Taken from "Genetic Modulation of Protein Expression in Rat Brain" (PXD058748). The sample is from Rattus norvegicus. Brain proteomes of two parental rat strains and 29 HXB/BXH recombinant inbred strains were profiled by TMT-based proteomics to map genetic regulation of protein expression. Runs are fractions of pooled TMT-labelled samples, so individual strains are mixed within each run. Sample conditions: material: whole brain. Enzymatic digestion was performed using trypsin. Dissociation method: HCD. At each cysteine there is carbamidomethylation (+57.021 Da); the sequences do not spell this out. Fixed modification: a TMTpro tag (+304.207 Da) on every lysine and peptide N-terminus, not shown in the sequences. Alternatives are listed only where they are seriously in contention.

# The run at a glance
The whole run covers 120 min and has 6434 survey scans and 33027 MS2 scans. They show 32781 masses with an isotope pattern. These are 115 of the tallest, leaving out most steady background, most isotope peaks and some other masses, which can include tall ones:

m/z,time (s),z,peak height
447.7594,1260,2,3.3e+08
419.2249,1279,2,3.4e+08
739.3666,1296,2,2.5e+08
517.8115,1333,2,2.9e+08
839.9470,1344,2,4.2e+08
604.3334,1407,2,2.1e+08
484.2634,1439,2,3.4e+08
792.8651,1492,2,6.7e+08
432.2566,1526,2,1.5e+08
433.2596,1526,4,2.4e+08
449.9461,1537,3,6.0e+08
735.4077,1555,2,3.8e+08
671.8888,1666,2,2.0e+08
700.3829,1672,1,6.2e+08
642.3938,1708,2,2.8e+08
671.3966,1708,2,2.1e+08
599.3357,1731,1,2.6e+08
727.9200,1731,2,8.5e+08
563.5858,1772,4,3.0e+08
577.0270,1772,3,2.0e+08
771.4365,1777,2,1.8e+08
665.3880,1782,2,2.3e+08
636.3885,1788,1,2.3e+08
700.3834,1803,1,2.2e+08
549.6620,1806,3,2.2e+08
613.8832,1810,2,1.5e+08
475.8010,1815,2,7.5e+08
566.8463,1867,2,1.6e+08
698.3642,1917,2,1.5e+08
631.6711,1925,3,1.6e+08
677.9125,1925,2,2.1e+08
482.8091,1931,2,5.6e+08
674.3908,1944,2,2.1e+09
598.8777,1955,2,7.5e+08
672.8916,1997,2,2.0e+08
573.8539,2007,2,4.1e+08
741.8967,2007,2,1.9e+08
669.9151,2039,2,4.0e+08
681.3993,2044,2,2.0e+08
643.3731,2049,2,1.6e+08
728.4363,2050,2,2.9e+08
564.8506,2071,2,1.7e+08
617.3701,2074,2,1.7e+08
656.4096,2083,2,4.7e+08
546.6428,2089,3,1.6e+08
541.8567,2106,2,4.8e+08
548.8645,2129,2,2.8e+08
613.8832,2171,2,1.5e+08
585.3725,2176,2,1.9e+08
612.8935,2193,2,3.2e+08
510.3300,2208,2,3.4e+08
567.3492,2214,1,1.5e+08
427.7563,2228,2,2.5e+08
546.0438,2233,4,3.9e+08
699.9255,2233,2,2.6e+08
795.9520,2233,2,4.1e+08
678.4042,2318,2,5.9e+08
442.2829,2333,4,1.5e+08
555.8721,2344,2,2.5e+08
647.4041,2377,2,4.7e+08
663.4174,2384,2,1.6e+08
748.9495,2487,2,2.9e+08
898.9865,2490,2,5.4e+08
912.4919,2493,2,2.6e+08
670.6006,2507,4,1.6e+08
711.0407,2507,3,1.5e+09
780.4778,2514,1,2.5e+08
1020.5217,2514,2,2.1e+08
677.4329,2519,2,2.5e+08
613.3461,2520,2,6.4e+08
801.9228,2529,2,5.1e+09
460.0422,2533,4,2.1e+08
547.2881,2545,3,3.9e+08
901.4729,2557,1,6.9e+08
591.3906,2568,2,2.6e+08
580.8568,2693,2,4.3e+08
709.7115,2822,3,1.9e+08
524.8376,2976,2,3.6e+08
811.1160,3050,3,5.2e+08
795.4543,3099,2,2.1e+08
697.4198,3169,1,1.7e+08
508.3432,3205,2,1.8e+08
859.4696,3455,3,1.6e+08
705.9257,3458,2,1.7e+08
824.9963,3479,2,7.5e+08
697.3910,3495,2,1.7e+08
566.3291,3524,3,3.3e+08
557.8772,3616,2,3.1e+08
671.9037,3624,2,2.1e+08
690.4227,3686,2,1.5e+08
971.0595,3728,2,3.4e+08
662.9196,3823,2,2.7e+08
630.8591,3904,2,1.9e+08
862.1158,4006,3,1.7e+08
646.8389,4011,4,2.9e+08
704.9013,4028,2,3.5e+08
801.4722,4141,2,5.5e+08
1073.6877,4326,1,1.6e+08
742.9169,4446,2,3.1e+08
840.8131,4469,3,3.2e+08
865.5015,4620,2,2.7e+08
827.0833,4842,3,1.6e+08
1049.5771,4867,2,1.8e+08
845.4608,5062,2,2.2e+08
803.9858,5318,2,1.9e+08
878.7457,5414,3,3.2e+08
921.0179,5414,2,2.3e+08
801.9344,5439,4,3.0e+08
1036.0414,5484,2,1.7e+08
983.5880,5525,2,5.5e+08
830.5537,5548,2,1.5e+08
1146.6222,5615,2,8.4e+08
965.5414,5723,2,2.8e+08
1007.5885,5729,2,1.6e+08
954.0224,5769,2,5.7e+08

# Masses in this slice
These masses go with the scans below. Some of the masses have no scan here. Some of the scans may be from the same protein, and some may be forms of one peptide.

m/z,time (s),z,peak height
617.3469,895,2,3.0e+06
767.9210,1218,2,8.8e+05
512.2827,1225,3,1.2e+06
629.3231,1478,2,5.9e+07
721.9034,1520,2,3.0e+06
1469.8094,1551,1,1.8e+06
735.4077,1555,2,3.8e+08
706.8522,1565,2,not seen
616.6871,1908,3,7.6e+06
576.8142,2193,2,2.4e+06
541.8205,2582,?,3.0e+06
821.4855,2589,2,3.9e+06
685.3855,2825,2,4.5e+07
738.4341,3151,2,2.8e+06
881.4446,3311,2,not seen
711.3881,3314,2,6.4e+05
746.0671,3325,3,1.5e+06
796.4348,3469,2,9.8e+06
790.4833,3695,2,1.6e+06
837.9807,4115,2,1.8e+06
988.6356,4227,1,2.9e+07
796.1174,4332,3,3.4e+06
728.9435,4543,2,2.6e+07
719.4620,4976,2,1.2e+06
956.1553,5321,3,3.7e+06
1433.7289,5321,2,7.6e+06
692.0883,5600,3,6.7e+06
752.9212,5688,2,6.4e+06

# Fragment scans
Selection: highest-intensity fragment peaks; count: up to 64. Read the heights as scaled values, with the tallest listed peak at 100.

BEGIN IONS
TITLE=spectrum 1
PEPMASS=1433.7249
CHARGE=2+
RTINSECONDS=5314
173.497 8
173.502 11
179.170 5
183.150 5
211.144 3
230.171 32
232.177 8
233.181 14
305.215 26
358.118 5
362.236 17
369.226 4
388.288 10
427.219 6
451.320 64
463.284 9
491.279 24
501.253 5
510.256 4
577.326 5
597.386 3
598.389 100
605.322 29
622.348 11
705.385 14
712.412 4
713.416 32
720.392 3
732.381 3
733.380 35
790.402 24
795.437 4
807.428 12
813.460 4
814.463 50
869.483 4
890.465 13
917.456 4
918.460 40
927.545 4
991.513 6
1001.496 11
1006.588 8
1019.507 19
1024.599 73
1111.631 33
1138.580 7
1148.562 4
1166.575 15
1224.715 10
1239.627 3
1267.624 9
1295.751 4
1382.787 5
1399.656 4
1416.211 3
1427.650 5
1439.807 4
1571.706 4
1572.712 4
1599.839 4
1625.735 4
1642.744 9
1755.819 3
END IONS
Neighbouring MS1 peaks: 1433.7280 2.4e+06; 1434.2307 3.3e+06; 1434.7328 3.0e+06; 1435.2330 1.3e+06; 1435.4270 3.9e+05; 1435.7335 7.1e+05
Possible identities:
1. GENQGQTFTCGSALSPITDFK	0.99
From: A-type potassium channel modulatory protein DPP6 (Dpp6, P46101)
Identified fragments: int PI-28 183.150; int PI 211.144; tag ion 305.215; b1 362.236; int PITD 427.219; y1 451.320; a2 463.284; b2 491.279; a3 577.326; y2 598.389; b3 605.322; a4 705.385; y3 713.416; b4 733.380; b5 790.402; y4 814.463; a6 890.465; b6 918.460; y5 927.545; a7 991.513; b7-18 1001.496; y6-18 1006.588; b7 1019.507; y6 1024.599; y7 1111.631; a8 1138.580; b8-18 1148.562; b8 1166.575; y8 1224.715; a9 1239.627; b9 1267.624; y9 1295.751; y10 1382.787; a10 1399.656; b10 1427.650; y11 1439.807; b12 1571.706; b12 isotope 1572.712; y12 1599.839; b13 1642.744; b14 1755.819

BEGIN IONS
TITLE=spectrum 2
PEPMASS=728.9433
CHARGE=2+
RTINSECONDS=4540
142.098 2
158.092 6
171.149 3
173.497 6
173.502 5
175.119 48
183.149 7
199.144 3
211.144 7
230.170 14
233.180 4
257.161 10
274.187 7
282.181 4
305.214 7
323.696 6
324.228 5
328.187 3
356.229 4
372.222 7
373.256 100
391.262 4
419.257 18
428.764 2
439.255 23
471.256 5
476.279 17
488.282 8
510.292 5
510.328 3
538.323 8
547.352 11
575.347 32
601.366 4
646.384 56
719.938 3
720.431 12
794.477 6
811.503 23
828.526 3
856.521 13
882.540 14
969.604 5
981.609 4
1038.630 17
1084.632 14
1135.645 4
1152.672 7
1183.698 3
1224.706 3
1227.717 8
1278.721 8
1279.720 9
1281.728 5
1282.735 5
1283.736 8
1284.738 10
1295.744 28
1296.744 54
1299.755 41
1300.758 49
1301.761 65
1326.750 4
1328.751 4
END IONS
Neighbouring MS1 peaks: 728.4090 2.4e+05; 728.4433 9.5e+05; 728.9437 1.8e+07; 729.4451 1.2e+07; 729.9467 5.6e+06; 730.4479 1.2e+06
Possible identities:
1. NGVAPIIDVVR	0.99
From: Large ribosomal subunit protein uL15 (Rpl27a, P18445)
Identified fragments: y1-17 158.092; int VV-28 171.149; y1 175.119; int PI-28 183.149; int VV 199.144; int PI 211.144; y2-17 257.161; y2 274.187; int API 282.181; tag ion 305.214; int PII 324.228; int IDV 328.187; y3-17 356.229; y3 373.256; a1 391.262; b1 419.257; int PIID 439.255; y4-17 471.256; b2 476.279; y4 488.282; int PIIDV 538.323; a3 547.352; b3 575.347; y5 601.366; b4 646.384; parent-18^2 719.938; parent-17^2 720.431; y7-17 794.477; y7 811.503; a6 828.526; b6 856.521; y8 882.540; b7 969.604; y9 981.609; y10 1038.630; b8 1084.632; b9 1183.698

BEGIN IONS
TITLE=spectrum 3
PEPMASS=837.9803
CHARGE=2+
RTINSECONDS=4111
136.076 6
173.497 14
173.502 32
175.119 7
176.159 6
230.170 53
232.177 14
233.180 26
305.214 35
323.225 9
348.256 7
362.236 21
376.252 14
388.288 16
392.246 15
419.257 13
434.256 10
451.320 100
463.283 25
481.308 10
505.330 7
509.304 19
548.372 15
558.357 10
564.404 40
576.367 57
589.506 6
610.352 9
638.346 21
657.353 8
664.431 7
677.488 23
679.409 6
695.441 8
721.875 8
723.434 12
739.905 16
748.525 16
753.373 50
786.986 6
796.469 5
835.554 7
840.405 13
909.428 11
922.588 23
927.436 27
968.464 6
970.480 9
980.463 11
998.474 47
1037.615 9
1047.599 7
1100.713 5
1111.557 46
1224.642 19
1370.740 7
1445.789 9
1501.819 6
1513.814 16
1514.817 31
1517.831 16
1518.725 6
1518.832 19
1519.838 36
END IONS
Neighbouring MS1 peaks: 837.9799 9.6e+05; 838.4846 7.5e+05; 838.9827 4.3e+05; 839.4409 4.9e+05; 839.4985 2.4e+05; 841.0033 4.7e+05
Possible identities:
1. GFEDSSALLK	0.99
From: Deoxyhypusine hydroxylase (Dohh, Q5PPJ4)
Identified fragments: tag ion 305.214; b1 362.236; y1 451.320; a2 481.308; b2 509.304; y2 564.404; a3 610.352; b3 638.346; y3 677.488; y4 748.525; b4 753.373; y5 835.554; b5 840.405; b6-18 909.428; y6 922.588; b6 927.436; a7 970.480; b7-18 980.463; b7 998.474; y7 1037.615; b8 1111.557; b9 1224.642

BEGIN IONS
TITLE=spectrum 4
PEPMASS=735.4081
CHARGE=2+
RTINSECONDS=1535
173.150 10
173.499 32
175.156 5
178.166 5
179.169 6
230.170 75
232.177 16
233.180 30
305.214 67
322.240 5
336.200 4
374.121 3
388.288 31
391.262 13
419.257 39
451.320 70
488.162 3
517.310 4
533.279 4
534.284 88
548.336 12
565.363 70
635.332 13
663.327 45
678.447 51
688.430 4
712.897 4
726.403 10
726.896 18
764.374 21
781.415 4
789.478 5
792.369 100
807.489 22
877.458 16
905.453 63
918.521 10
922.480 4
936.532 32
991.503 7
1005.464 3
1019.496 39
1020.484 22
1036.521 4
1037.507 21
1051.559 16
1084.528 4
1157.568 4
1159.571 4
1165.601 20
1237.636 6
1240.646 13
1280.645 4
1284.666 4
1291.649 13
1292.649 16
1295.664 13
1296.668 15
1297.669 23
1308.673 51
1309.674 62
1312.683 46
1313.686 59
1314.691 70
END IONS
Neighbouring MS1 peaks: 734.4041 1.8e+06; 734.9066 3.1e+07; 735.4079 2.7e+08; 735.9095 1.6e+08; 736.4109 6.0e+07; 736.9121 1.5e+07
Possible identities:
1. NDEELNK	0.99
From: Histone H2A type 1-C (P0C169) (or a close relative)
Identified fragments: tag ion 305.214; int DEE 374.121; a1 391.262; b1 419.257; y1 451.320; b2 534.284; y2-17 548.336; y2 565.363; a3 635.332; b3 663.327; y3 678.447; parent-18^2 726.403; parent-17^2 726.896; a4 764.374; y4-18 789.478; b4 792.369; y4 807.489; a5 877.458; b5 905.453; y5-18 918.521; y5 936.532; a6 991.503; b6 1019.496; y6 1051.559

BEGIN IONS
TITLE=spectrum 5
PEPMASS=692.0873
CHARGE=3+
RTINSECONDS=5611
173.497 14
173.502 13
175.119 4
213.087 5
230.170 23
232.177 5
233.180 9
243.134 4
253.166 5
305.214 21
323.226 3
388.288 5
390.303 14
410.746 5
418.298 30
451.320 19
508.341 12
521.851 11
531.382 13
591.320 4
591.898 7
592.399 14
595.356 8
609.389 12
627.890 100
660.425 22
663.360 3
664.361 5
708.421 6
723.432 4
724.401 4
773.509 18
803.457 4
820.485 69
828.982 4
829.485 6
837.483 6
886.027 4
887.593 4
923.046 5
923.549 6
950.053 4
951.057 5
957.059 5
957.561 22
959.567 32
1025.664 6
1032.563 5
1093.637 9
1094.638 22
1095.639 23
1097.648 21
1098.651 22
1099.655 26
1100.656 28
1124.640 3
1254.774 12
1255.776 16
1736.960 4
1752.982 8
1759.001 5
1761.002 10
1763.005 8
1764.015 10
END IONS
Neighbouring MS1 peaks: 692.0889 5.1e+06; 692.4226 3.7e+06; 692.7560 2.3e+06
Possible identities:
1. ILELLRPDPNTGK	0.99
From: Splicing factor 3B subunit 3 (Sf3b3, E9PT66)
Identified fragments: int PD 213.087; int LE 243.134; tag ion 305.214; a1 390.303; y5^2 410.746; b1 418.298; y1 451.320; y2 508.341; b6^2 521.851; b2 531.382; y3 609.389; b8^2 627.890; b3 660.425; y4 723.432; b4 773.509; y5-17 803.457; y5 820.485; y12^2 828.982; y12^2 isotope 829.485; b6-17 1025.664; y7 1032.563; b8 1254.774; b8 isotope 1255.776

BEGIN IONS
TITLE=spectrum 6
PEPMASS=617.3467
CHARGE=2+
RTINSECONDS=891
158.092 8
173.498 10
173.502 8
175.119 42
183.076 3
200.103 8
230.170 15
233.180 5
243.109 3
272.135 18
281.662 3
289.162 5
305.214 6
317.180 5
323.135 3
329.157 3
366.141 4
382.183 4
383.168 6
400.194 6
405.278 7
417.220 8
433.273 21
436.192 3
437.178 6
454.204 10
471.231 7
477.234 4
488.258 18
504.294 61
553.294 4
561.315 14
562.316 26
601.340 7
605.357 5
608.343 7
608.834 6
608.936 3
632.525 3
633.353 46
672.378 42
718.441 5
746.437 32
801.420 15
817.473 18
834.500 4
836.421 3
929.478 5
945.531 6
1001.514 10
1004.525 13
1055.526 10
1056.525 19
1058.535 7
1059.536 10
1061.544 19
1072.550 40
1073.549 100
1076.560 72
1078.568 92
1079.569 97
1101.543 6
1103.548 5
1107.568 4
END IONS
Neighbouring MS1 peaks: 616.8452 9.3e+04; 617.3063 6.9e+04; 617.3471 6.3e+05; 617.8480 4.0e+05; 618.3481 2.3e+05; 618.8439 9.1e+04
Possible identities:
1. QEAIAQNR	0.99
From: Pre-mRNA-processing-splicing factor 8 (Prpf8, G3V6H2)
Identified fragments: y1-17 158.092; y1 175.119; y2-17 272.135; y2 289.162; tag ion 305.214; y3-17 400.194; a1 405.278; y3 417.220; b1 433.273; y4-17 471.231; y4 488.258; b2 562.316; y5 601.340; a3 605.357; parent-18^2 608.343; parent-17^2 608.834; b3 633.353; y6 672.378; a4 718.441; b4 746.437; y7 801.420; b5 817.473; b6 945.531

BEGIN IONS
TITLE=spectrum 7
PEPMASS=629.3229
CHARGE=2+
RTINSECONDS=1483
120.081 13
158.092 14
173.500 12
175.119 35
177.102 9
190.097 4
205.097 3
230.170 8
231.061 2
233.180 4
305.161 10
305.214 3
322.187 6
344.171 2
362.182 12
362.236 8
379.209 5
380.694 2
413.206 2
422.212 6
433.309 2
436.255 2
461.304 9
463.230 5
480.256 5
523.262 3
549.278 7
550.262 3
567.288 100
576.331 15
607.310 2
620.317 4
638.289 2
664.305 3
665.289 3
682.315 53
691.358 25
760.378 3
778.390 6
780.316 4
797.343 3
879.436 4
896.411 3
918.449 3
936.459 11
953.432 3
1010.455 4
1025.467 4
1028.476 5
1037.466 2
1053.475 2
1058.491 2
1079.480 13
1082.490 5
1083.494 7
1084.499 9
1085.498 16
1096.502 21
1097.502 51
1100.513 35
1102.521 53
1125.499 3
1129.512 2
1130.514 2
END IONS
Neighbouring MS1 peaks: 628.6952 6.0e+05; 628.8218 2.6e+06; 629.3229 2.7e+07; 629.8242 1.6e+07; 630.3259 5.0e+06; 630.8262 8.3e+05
Possible identities:
1. GVDDSTGFR	0.99
From: cGMP-dependent 3',5'-cyclic phosphodiesterase (Pde2a, Q01062)
Identified fragments: imm. F 120.081; y1-17 158.092; y1 175.119; int GF-28 177.102; int GF 205.097; int DD 231.061; y2-17 305.161; tag ion 305.214; y2 322.187; y3-17 362.182; b1 362.236; y3 379.209; a2 433.309; b2 461.304; y4-17 463.230; y4 480.256; y5-18 549.278; y5-17 550.262; y5 567.288; b3 576.331; parent-18^2 620.317; y6-18 664.305; y6-17 665.289; y6 682.315; b4 691.358; b5-18 760.378; b5 778.390; y7-17 780.316; y7 797.343; b6 879.436; y8 896.411; b7-18 918.449; b7 936.459

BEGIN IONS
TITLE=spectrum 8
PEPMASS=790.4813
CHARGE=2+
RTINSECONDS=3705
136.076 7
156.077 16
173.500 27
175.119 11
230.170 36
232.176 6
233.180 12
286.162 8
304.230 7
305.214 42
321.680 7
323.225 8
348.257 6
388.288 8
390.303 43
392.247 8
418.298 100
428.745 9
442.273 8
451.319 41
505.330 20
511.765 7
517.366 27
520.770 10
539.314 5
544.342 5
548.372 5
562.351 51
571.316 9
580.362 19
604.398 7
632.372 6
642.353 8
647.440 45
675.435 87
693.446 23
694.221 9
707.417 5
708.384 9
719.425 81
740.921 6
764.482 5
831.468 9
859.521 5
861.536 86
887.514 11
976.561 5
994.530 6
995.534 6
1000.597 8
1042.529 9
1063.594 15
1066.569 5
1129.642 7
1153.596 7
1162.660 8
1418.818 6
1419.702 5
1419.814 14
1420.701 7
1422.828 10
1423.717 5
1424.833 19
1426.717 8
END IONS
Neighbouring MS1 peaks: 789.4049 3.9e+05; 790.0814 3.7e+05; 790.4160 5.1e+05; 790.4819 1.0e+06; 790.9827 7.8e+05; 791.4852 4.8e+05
Possible identities:
1. LVSDPALEK	0.99
From: Glycosyltransferase 1 domain-containing protein 1 (Glt1d1, D3ZUX2)
Identified fragments: tag ion 305.214; a1 390.303; b1 418.298; y1 451.319; b2 517.366; y2-18 562.351; y2 580.362; b3 604.398; y3-18 675.435; y3 693.446; b4 719.425; y4 764.482; a6 859.521; y5 861.536; b6 887.514; y6 976.561; b7 1000.597; y7 1063.594; b8 1129.642; y8 1162.660

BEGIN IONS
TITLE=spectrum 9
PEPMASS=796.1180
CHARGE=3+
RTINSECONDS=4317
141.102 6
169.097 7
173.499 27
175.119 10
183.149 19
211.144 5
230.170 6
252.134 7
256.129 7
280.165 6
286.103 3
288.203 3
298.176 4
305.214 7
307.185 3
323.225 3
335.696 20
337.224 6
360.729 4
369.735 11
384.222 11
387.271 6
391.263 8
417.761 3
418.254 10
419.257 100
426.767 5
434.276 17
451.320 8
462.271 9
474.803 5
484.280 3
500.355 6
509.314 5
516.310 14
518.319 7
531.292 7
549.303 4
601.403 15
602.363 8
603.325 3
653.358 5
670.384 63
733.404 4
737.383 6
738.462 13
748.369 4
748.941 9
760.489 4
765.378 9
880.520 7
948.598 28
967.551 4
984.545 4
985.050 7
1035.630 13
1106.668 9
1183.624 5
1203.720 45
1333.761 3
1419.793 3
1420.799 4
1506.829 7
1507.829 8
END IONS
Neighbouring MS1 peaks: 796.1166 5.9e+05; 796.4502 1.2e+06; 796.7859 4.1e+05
Possible identities:
1. NPPGPISSEPASPLHTIVIR	0.99
From: SLIT-ROBO Rho GTPase activating protein 3 (Srgap3, A0A8I6GHT9)
Identified fragments: int PA-28 141.102; int PA 169.097; y1 175.119; int PI-28 183.149; int PI 211.144; int PPG 252.134; int PAS 256.129; int PIS-18 280.165; y2 288.203; int PIS 298.176; tag ion 305.214; y6-18^2 360.729; y6^2 369.735; y3 387.271; a1 391.263; y7-17^2 417.761; b1 419.257; int PPGPI 462.271; y8^2 474.803; y4 500.355; y9-18^2 509.314; b2 516.310; y9^2 518.319; int PPGPIS 549.303; y5 601.403; y11^2 602.363; int PASPLH 603.325; b4-17 653.358; b4 670.384; y6 738.462; b6 880.520; y8 948.598; b7 967.551; y19^2 984.545; y19^2 isotope 985.050; y9 1035.630; y10 1106.668; b9 1183.624; y11 1203.720; y13 1419.793; y13 isotope 1420.799; y14 1506.829; y14 isotope 1507.829

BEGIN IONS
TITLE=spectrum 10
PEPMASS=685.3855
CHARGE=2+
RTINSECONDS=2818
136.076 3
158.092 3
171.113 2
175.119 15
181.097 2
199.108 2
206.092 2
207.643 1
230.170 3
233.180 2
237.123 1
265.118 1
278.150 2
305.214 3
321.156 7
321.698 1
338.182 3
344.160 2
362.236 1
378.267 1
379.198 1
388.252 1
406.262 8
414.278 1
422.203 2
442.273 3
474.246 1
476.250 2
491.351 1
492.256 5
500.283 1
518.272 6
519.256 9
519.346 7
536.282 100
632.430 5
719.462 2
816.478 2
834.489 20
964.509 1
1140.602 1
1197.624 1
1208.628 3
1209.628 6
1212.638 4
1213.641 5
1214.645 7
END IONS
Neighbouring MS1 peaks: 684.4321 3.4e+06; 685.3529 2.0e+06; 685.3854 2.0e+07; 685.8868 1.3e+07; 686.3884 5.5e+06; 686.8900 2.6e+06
Possible identities:
1. TLLSDPTYR	0.99
From: Stress-induced-phosphoprotein 1 (Stip1, O35814)
Identified fragments: imm. Y 136.076; y1-17 158.092; int PT-28 171.113; y1 175.119; int PT-18 181.097; int PT 199.108; int TY-28 237.123; int TY 265.118; tag ion 305.214; y2-17 321.156; y2 338.182; a1 378.267; b1 406.262; y3-17 422.203; y8-17^2 474.246; a2 491.351; y4-18 518.272; y4-17 519.256; b2 519.346; y4 536.282; b3 632.430; b4 719.462; b5-18 816.478; b5 834.489; y8 964.509

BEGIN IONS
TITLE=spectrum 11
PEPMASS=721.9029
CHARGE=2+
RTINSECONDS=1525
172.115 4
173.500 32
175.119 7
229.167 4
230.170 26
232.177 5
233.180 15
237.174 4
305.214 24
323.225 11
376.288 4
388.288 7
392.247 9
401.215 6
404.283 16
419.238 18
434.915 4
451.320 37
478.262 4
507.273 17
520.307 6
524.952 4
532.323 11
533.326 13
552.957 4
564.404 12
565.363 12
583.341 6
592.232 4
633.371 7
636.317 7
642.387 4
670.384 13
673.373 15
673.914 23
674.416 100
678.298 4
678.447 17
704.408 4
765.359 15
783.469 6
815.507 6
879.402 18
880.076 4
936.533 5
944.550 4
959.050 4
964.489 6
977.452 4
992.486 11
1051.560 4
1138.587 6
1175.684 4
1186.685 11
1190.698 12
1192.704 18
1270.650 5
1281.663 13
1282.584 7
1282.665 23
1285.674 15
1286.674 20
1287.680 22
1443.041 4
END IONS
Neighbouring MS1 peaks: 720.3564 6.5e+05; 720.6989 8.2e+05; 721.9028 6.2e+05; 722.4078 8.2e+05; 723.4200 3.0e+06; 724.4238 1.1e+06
Possible identities:
1. SDEENLK	0.99
From: Pleckstrin homology-like domain, family B, member 1 (Phldb1, A0ABK0LXJ5)
Identified fragments: tag ion 305.214; b1 392.247; y1 451.320; b2 507.273; y2 564.404; b3 636.317; y3 678.447; b4 765.359; b5 879.402; y5 936.533; a6 964.489; b6 992.486; y6 1051.560

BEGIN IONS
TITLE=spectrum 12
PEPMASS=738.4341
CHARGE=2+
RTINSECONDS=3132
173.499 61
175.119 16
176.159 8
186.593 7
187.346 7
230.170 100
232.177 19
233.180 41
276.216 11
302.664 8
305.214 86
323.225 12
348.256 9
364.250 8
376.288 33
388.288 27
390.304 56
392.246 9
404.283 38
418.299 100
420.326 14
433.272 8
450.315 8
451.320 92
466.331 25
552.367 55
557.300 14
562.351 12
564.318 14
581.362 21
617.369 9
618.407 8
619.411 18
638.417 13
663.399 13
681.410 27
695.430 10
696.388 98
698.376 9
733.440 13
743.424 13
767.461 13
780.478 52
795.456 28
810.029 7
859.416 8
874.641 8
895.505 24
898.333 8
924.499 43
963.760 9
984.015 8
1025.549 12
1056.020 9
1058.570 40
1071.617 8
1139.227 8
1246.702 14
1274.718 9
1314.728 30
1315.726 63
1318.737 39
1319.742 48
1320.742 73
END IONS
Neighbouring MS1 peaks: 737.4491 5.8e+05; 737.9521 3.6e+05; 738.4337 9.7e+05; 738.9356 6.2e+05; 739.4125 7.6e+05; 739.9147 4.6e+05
Possible identities:
1. LYDVETK	0.99
From: SCY1 like pseudokinase 2 (Scyl2, A0A8I6AFM7)
Identified fragments: tag ion 305.214; a1 390.304; b1 418.299; y1 451.320; y2 552.367; b2 581.362; y3-18 663.399; y3 681.410; b3 696.388; a4 767.461; y4 780.478; b4 795.456; y5 895.505; b5 924.499; b6 1025.549; y6 1058.570

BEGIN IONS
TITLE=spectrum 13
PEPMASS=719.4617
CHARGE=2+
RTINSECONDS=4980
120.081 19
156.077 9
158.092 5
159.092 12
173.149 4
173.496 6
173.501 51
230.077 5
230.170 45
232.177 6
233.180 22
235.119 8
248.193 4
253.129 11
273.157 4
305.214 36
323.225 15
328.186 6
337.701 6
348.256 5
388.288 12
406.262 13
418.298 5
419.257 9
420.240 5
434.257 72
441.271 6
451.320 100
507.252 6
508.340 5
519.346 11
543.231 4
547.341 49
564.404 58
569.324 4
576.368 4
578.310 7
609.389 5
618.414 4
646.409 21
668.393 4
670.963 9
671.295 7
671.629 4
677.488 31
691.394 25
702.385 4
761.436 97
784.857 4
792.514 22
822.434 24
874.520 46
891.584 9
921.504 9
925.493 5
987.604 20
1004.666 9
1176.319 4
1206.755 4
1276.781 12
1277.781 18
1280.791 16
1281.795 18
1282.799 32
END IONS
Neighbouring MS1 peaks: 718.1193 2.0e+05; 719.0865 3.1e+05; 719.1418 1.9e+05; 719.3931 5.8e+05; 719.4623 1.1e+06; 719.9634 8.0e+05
Possible identities:
1. EIVDIIK	0.98
From: General receptor for phosphoinositides 1-associated scaffold protein (Tamalin, Q8R4T5)
Identified fragments: tag ion 305.214; int IVD 328.186; a1 406.262; b1 434.257; int IVDI 441.271; y1 451.320; a2 519.346; b2 547.341; y2 564.404; a3 618.414; b3 646.409; y3 677.488; b4 761.436; y4 792.514; b5 874.520; y5 891.584; b6 987.604; y6 1004.666
Probable second peptide in the scan: DASLMVTNDGATILK (3+, m/z 719.74): b3 578.310; b4 691.394; b5 822.434; b6 921.504

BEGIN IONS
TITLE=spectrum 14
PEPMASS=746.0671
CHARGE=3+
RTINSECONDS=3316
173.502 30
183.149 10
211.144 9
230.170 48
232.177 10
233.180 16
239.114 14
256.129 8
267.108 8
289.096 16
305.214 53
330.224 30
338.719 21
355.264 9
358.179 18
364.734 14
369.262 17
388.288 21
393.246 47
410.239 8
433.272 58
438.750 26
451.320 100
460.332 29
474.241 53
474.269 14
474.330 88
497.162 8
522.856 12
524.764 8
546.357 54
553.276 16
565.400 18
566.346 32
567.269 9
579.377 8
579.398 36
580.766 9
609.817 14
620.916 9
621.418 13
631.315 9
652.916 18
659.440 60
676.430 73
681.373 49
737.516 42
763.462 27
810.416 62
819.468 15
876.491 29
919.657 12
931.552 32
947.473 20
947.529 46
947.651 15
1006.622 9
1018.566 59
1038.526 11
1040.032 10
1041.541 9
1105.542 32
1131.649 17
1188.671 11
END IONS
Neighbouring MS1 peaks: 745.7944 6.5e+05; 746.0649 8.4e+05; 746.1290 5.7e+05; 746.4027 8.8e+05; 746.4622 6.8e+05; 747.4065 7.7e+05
Possible identities:
1. QLLCGAAIGTHEDDK	0.99
From: Inosine-5'-monophosphate dehydrogenase 2 (Impdh2, E9PU28)
Identified fragments: int TH 239.114; int HE 267.108; int CGA 289.096; tag ion 305.214; b1 433.272; y1 451.320; y5^2 474.241; int HEDD 497.162; y6^2 524.764; b2 546.357; y7^2 553.276; y2 566.346; y8^2 609.817; b3 659.440; y3 681.373; y4 810.416; b4 819.468; b5 876.491; y5 947.473; b6 947.529; b7 1018.566; y7 1105.542; b8 1131.649; b9 1188.671

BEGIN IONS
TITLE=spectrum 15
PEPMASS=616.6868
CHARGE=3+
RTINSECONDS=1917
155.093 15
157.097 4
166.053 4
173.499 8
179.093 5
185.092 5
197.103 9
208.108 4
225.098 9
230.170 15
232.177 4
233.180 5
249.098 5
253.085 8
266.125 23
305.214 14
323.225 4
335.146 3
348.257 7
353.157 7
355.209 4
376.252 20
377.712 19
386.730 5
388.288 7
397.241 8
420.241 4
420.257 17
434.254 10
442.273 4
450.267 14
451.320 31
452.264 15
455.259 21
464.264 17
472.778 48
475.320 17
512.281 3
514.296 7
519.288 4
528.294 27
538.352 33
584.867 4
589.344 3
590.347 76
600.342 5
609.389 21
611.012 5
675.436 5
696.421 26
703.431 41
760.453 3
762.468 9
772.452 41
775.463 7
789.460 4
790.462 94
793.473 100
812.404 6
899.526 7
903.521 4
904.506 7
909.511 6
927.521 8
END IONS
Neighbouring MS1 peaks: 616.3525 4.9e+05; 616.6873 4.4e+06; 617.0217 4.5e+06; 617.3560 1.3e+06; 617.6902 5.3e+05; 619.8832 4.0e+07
Possible identities:
1. AVDLSHQPSASK	0.99
From: Nitric oxide synthase 1 (Nos1, D3ZEW7)
Identified fragments: int PS-28 157.097; int PS 185.092; int SH-28 197.103; int SH 225.098; int HQ 266.125; tag ion 305.214; int SHQ-18 335.146; a1 348.257; int SHQ 353.157; b1 376.252; y5^2 397.241; y9^3 420.241; y1 451.320; y6-18^2 452.264; b6-18^2 455.259; b6^2 464.264; b2 475.320; b7-18^2 519.288; b7^2 528.294; y2 538.352; b3 590.347; y3 609.389; parent-17^3 611.012; a4 675.436; y4 696.421; b4 703.431; a5 762.468; b5-18 772.452; y5-18 775.463; b5 790.462; y5 793.473; a6 899.526; y6-18 903.521; y6-17 904.506; b6-18 909.511; b6 927.521

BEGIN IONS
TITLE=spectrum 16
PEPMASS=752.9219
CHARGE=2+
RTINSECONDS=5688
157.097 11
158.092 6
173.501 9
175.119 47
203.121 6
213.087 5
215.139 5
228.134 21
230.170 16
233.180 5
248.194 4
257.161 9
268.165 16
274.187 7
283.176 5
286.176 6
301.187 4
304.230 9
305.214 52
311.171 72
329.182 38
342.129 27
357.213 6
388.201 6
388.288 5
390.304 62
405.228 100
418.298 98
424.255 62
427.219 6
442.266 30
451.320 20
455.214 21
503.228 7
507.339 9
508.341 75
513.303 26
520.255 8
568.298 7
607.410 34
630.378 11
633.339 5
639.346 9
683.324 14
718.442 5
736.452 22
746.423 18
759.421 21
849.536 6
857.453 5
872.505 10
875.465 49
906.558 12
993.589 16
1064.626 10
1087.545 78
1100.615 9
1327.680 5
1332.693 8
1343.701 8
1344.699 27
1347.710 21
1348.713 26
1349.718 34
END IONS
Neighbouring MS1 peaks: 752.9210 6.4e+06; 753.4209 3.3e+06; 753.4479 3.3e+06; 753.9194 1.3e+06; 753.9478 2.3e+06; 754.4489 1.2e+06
Possible identities:
1. IPDEIIDMVR	0.99
From: U6 snRNA-associated Sm-like protein LSm4 (Lsm4, A6KA13)
Identified fragments: y1-17 158.092; y1 175.119; y2-17 257.161; y2 274.187; tag ion 305.214; int PDE 342.129; y3-17 388.201; a1 390.304; y3 405.228; b1 418.298; int PDEI 455.214; y4-17 503.228; y4 520.255; int PDEII 568.298; b3 630.378; y5 633.339; int PDEIID 683.324; y6 746.423; b4 759.421; y7-18 857.453; b5 872.505; y7 875.465; y9 1087.545; b7 1100.615

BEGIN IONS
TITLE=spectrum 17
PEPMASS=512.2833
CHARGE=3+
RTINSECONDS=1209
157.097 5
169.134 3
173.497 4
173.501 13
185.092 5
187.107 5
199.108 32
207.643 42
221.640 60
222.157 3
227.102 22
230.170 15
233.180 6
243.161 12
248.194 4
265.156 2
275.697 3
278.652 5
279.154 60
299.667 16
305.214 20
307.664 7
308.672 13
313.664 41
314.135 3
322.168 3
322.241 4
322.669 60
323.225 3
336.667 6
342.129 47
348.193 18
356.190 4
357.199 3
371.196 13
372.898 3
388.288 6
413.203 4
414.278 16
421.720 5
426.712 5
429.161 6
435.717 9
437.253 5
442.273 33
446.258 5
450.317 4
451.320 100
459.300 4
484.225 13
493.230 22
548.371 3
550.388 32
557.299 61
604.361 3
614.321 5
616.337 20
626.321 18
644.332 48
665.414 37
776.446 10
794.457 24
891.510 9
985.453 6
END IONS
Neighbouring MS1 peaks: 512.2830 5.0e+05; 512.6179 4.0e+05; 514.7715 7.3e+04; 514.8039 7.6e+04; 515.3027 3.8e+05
Possible identities:
1. HDSPEDVK	0.99
From: Stress-induced-phosphoprotein 1 (Stip1, O35814)
Identified fragments: int SP-28 157.097; int SP 185.092; int PE-28 199.108; b1^2 221.640; int PE 227.102; y2^2 275.697; b2^2 279.154; tag ion 305.214; b3-18^2 313.664; int SPE 314.135; b3^2 322.669; int PED 342.129; b4^2 371.196; a1 414.278; b5-18^2 426.712; int DSPE 429.161; b5^2 435.717; y5-18^2 437.253; b1 442.273; y5^2 446.258; y1 451.320; b6-18^2 484.225; b6^2 493.230; y2 550.388; b2 557.299; a3 616.337; b3-18 626.321; b3 644.332; y3 665.414; y4-18 776.446; y4 794.457; y5 891.510; b6 985.453

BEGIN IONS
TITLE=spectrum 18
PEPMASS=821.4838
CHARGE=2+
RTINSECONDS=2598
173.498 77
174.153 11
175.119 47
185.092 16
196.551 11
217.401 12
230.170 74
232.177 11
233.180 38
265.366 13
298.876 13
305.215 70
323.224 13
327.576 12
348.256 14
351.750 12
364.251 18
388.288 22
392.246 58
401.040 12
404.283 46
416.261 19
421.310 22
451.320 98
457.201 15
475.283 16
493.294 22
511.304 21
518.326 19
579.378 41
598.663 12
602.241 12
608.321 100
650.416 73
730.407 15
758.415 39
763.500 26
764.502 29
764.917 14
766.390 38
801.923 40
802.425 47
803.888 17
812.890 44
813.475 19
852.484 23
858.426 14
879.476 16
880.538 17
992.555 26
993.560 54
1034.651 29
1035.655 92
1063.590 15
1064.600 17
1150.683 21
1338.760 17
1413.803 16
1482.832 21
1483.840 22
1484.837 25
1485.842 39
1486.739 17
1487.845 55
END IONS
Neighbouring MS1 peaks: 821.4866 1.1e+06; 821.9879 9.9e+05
Possible identities:
1. STDGTILAQK	0.99
From: Metabotropic glycine receptor (Gpr158, D4A6L0)
Identified fragments: tag ion 305.215; a1 364.251; b1 392.246; y1 451.320; b2-18 475.283; b2 493.294; y2 579.378; b3 608.321; y3 650.416; y4 763.500; b5 766.390; b6 879.476; b7 992.555; y7 1034.651; b8 1063.590; b8 isotope 1064.600

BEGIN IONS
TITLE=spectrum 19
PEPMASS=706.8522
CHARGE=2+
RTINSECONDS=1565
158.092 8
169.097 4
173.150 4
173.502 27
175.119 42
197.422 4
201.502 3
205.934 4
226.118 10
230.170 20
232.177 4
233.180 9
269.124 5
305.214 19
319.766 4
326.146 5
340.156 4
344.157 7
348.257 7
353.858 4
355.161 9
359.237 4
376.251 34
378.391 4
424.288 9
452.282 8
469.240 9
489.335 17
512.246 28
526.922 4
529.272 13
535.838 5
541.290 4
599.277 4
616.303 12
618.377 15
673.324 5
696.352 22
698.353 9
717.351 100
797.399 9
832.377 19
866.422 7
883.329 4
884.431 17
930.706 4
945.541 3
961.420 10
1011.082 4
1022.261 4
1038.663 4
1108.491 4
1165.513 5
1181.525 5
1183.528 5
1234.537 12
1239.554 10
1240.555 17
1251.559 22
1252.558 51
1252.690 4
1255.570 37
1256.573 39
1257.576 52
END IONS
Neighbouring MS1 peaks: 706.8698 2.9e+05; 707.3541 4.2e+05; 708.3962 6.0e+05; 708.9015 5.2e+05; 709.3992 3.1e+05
Possible identities:
1. FEDTSPAGER	0.99
From: Heat shock protein 75 kDa, mitochondrial (Trap1, Q5XHZ0)
Identified fragments: y1-17 158.092; y1 175.119; int PAG 226.118; tag ion 305.214; y3-17 344.157; int PAGE 355.161; a1 424.288; b1 452.282; y5-17 512.246; y5 529.272; y6-17 599.277; y6 616.303; b3 696.352; y7 717.351; b4 797.399; y8 832.377; b5-18 866.422; b5 884.431; y9 961.420

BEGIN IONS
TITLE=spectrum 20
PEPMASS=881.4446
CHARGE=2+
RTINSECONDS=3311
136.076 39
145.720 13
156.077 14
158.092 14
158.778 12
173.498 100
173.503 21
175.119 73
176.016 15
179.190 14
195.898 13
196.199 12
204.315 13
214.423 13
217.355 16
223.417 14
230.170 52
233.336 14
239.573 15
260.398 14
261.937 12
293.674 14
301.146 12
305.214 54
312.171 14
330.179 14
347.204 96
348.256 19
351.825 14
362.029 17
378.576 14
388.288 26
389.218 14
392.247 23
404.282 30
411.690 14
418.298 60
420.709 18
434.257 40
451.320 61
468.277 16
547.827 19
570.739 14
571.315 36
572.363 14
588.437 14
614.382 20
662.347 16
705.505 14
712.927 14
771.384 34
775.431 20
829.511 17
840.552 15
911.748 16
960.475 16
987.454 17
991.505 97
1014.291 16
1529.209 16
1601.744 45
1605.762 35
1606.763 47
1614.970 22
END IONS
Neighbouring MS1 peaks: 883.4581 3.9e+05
Possible identities:
1. STYDSEILSDATR	0.80
2. something unlisted	0.20
From: Phosphatidylinositol-4-phosphate 3-kinase, catalytic subunit type 2 beta (Pik3c2b, A0A0G2K1Q0), if the peptide is right
Identified fragments: imm. Y 136.076; y1-17 158.092; y1 175.119; tag ion 305.214; y3-17 330.179; y3 347.204; b1 392.247; y6 662.347; b4 771.384; y7 775.431; b6 987.454; y9 991.505

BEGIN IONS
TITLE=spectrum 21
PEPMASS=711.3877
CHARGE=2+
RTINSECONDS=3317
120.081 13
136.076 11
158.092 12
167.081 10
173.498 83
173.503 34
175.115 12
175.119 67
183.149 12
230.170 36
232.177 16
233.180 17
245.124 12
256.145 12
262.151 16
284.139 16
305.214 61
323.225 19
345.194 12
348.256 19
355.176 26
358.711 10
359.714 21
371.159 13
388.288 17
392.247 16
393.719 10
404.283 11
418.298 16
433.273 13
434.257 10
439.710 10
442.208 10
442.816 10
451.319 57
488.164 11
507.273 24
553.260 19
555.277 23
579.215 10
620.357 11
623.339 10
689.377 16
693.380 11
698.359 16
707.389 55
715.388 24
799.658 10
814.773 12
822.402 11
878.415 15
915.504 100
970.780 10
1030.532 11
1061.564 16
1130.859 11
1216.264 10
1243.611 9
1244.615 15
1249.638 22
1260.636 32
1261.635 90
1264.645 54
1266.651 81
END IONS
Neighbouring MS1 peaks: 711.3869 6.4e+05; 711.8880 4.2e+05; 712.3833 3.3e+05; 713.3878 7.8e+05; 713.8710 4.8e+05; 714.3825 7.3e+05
Possible identities:
1. SDLSPWAVSR	0.99
From: Ras-related protein Rab-7L1 (Rab29, Q63481)
Identified fragments: y1-17 158.092; y1 175.119; y2-17 245.124; y2 262.151; tag ion 305.214; int PWA 355.176; b1 392.247; int SPWA 442.208; b2 507.273; b3 620.357; b4-18 689.377; y6-17 698.359; b4 707.389; y6 715.388; y8 915.504; y9 1030.532; b7 1061.564

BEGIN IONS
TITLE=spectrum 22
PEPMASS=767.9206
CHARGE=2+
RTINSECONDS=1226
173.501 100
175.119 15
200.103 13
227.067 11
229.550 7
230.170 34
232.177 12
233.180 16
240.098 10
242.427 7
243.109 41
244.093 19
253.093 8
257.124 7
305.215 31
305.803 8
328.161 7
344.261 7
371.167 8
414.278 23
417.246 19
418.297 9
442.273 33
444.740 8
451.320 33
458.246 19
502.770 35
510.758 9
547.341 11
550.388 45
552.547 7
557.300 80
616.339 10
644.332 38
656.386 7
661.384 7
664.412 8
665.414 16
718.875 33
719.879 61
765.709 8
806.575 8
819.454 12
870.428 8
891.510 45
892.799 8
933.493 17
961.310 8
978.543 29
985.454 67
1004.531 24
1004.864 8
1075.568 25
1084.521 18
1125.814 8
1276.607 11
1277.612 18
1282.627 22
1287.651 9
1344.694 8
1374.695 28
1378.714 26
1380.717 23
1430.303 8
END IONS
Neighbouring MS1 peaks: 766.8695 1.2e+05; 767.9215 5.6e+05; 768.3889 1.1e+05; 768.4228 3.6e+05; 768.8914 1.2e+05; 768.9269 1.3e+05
The same neutral mass as scan 17, at another charge and at about the same time. The peaks in common include scan 17's b1, b2, b3, b6, y1, y2, y3 and y5.
Possible identities:
1. HDSPEDVK	0.99
From: Stress-induced-phosphoprotein 1 (Stip1, O35814)
Identified fragments: tag ion 305.215; a1 414.278; b1 442.273; y1 451.320; y2 550.388; b2 557.300; a3 616.339; b3 644.332; y3 665.414; b5 870.428; y5 891.510; y6 978.543; b6 985.454; y7-18 1075.568; b7 1084.521

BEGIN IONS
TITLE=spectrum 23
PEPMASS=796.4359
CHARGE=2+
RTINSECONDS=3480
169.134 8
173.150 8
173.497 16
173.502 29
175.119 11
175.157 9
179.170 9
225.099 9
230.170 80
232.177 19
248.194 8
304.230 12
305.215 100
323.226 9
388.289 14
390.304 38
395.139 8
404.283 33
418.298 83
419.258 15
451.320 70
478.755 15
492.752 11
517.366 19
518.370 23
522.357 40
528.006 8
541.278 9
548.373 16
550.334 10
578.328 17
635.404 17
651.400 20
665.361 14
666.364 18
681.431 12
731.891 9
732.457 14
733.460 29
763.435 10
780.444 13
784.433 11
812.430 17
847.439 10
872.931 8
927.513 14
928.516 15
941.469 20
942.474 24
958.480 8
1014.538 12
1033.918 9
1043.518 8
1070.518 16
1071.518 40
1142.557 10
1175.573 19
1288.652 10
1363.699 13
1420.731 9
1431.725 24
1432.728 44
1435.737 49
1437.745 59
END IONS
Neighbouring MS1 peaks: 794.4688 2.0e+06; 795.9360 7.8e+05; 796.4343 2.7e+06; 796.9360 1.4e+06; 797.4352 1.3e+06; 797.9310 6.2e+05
Possible identities:
1. ICSFEEAK	0.99
From: Serine/threonine-protein phosphatase 2B catalytic subunit beta isoform (Ppp3cb, P20651)
Identified fragments: tag ion 305.215; a1 390.304; int CSF 395.139; b1 418.298; y1 451.320; y2 522.357; a2 550.334; b2 578.328; y3 651.400; b3 665.361; y4 780.444; a4 784.433; b4 812.430; y5 927.513; y5 isotope 928.516; b5 941.469; y6 1014.538; b6 1070.518

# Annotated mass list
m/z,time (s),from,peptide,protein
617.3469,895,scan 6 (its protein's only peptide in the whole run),QEAIAQNR,Prpf8 (rests on one peptide)
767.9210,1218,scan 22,HDSPEDVK,Stip1
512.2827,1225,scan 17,HDSPEDVK,Stip1
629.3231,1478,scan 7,GVDDSTGFR,Pde2a
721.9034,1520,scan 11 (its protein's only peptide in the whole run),SDEENLK,Phldb1 (rests on one peptide)
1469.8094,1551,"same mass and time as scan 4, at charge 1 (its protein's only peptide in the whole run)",NDEELNK,Histone H2A type 1-C (P0C169) (or a close relative) (rests on one peptide)
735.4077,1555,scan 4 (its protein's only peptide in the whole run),NDEELNK,Histone H2A type 1-C (P0C169) (or a close relative) (rests on one peptide)
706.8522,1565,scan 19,FEDTSPAGER,Trap1
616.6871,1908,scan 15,AVDLSHQPSASK,Nos1
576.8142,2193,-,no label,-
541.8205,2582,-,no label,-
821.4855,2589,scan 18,STDGTILAQK,Gpr158
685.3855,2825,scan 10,TLLSDPTYR,Stip1
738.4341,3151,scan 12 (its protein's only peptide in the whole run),LYDVETK,Scyl2 (rests on one peptide)
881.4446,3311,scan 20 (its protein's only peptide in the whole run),STYDSEILSDATR (uncertain),"Pik3c2b, if the peptide is right (rests on one peptide)"
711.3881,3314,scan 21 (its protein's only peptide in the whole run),SDLSPWAVSR,Rab29 (rests on one peptide)
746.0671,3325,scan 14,QLLCGAAIGTHEDDK,Impdh2
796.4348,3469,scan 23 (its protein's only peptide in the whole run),ICSFEEAK,Ppp3cb (rests on one peptide)
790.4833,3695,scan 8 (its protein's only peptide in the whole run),LVSDPALEK,Glt1d1 (rests on one peptide)
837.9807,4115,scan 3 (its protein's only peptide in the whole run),GFEDSSALLK,Dohh (rests on one peptide)
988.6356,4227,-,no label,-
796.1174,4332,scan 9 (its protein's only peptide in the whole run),NPPGPISSEPASPLHTIVIR,Srgap3 (rests on one peptide)
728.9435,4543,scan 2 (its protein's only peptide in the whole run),NGVAPIIDVVR,Rpl27a (rests on one peptide)
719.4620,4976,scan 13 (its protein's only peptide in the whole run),EIVDIIK,Tamalin (rests on one peptide)
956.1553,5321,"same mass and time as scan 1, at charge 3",GENQGQTFTCGSALSPITDFK,Dpp6
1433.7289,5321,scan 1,GENQGQTFTCGSALSPITDFK,Dpp6
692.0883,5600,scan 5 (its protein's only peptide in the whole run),ILELLRPDPNTGK,Sf3b3 (rests on one peptide)
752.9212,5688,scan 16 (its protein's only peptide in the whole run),IPDEIIDMVR,Lsm4 (rests on one peptide)

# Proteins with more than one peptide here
- Scans 10, 17 and 22: 2 peptides of Stress-induced-phosphoprotein 1 (Stip1, O35814). These scans cover residues 145-153 and 479-486 of its 543 residues.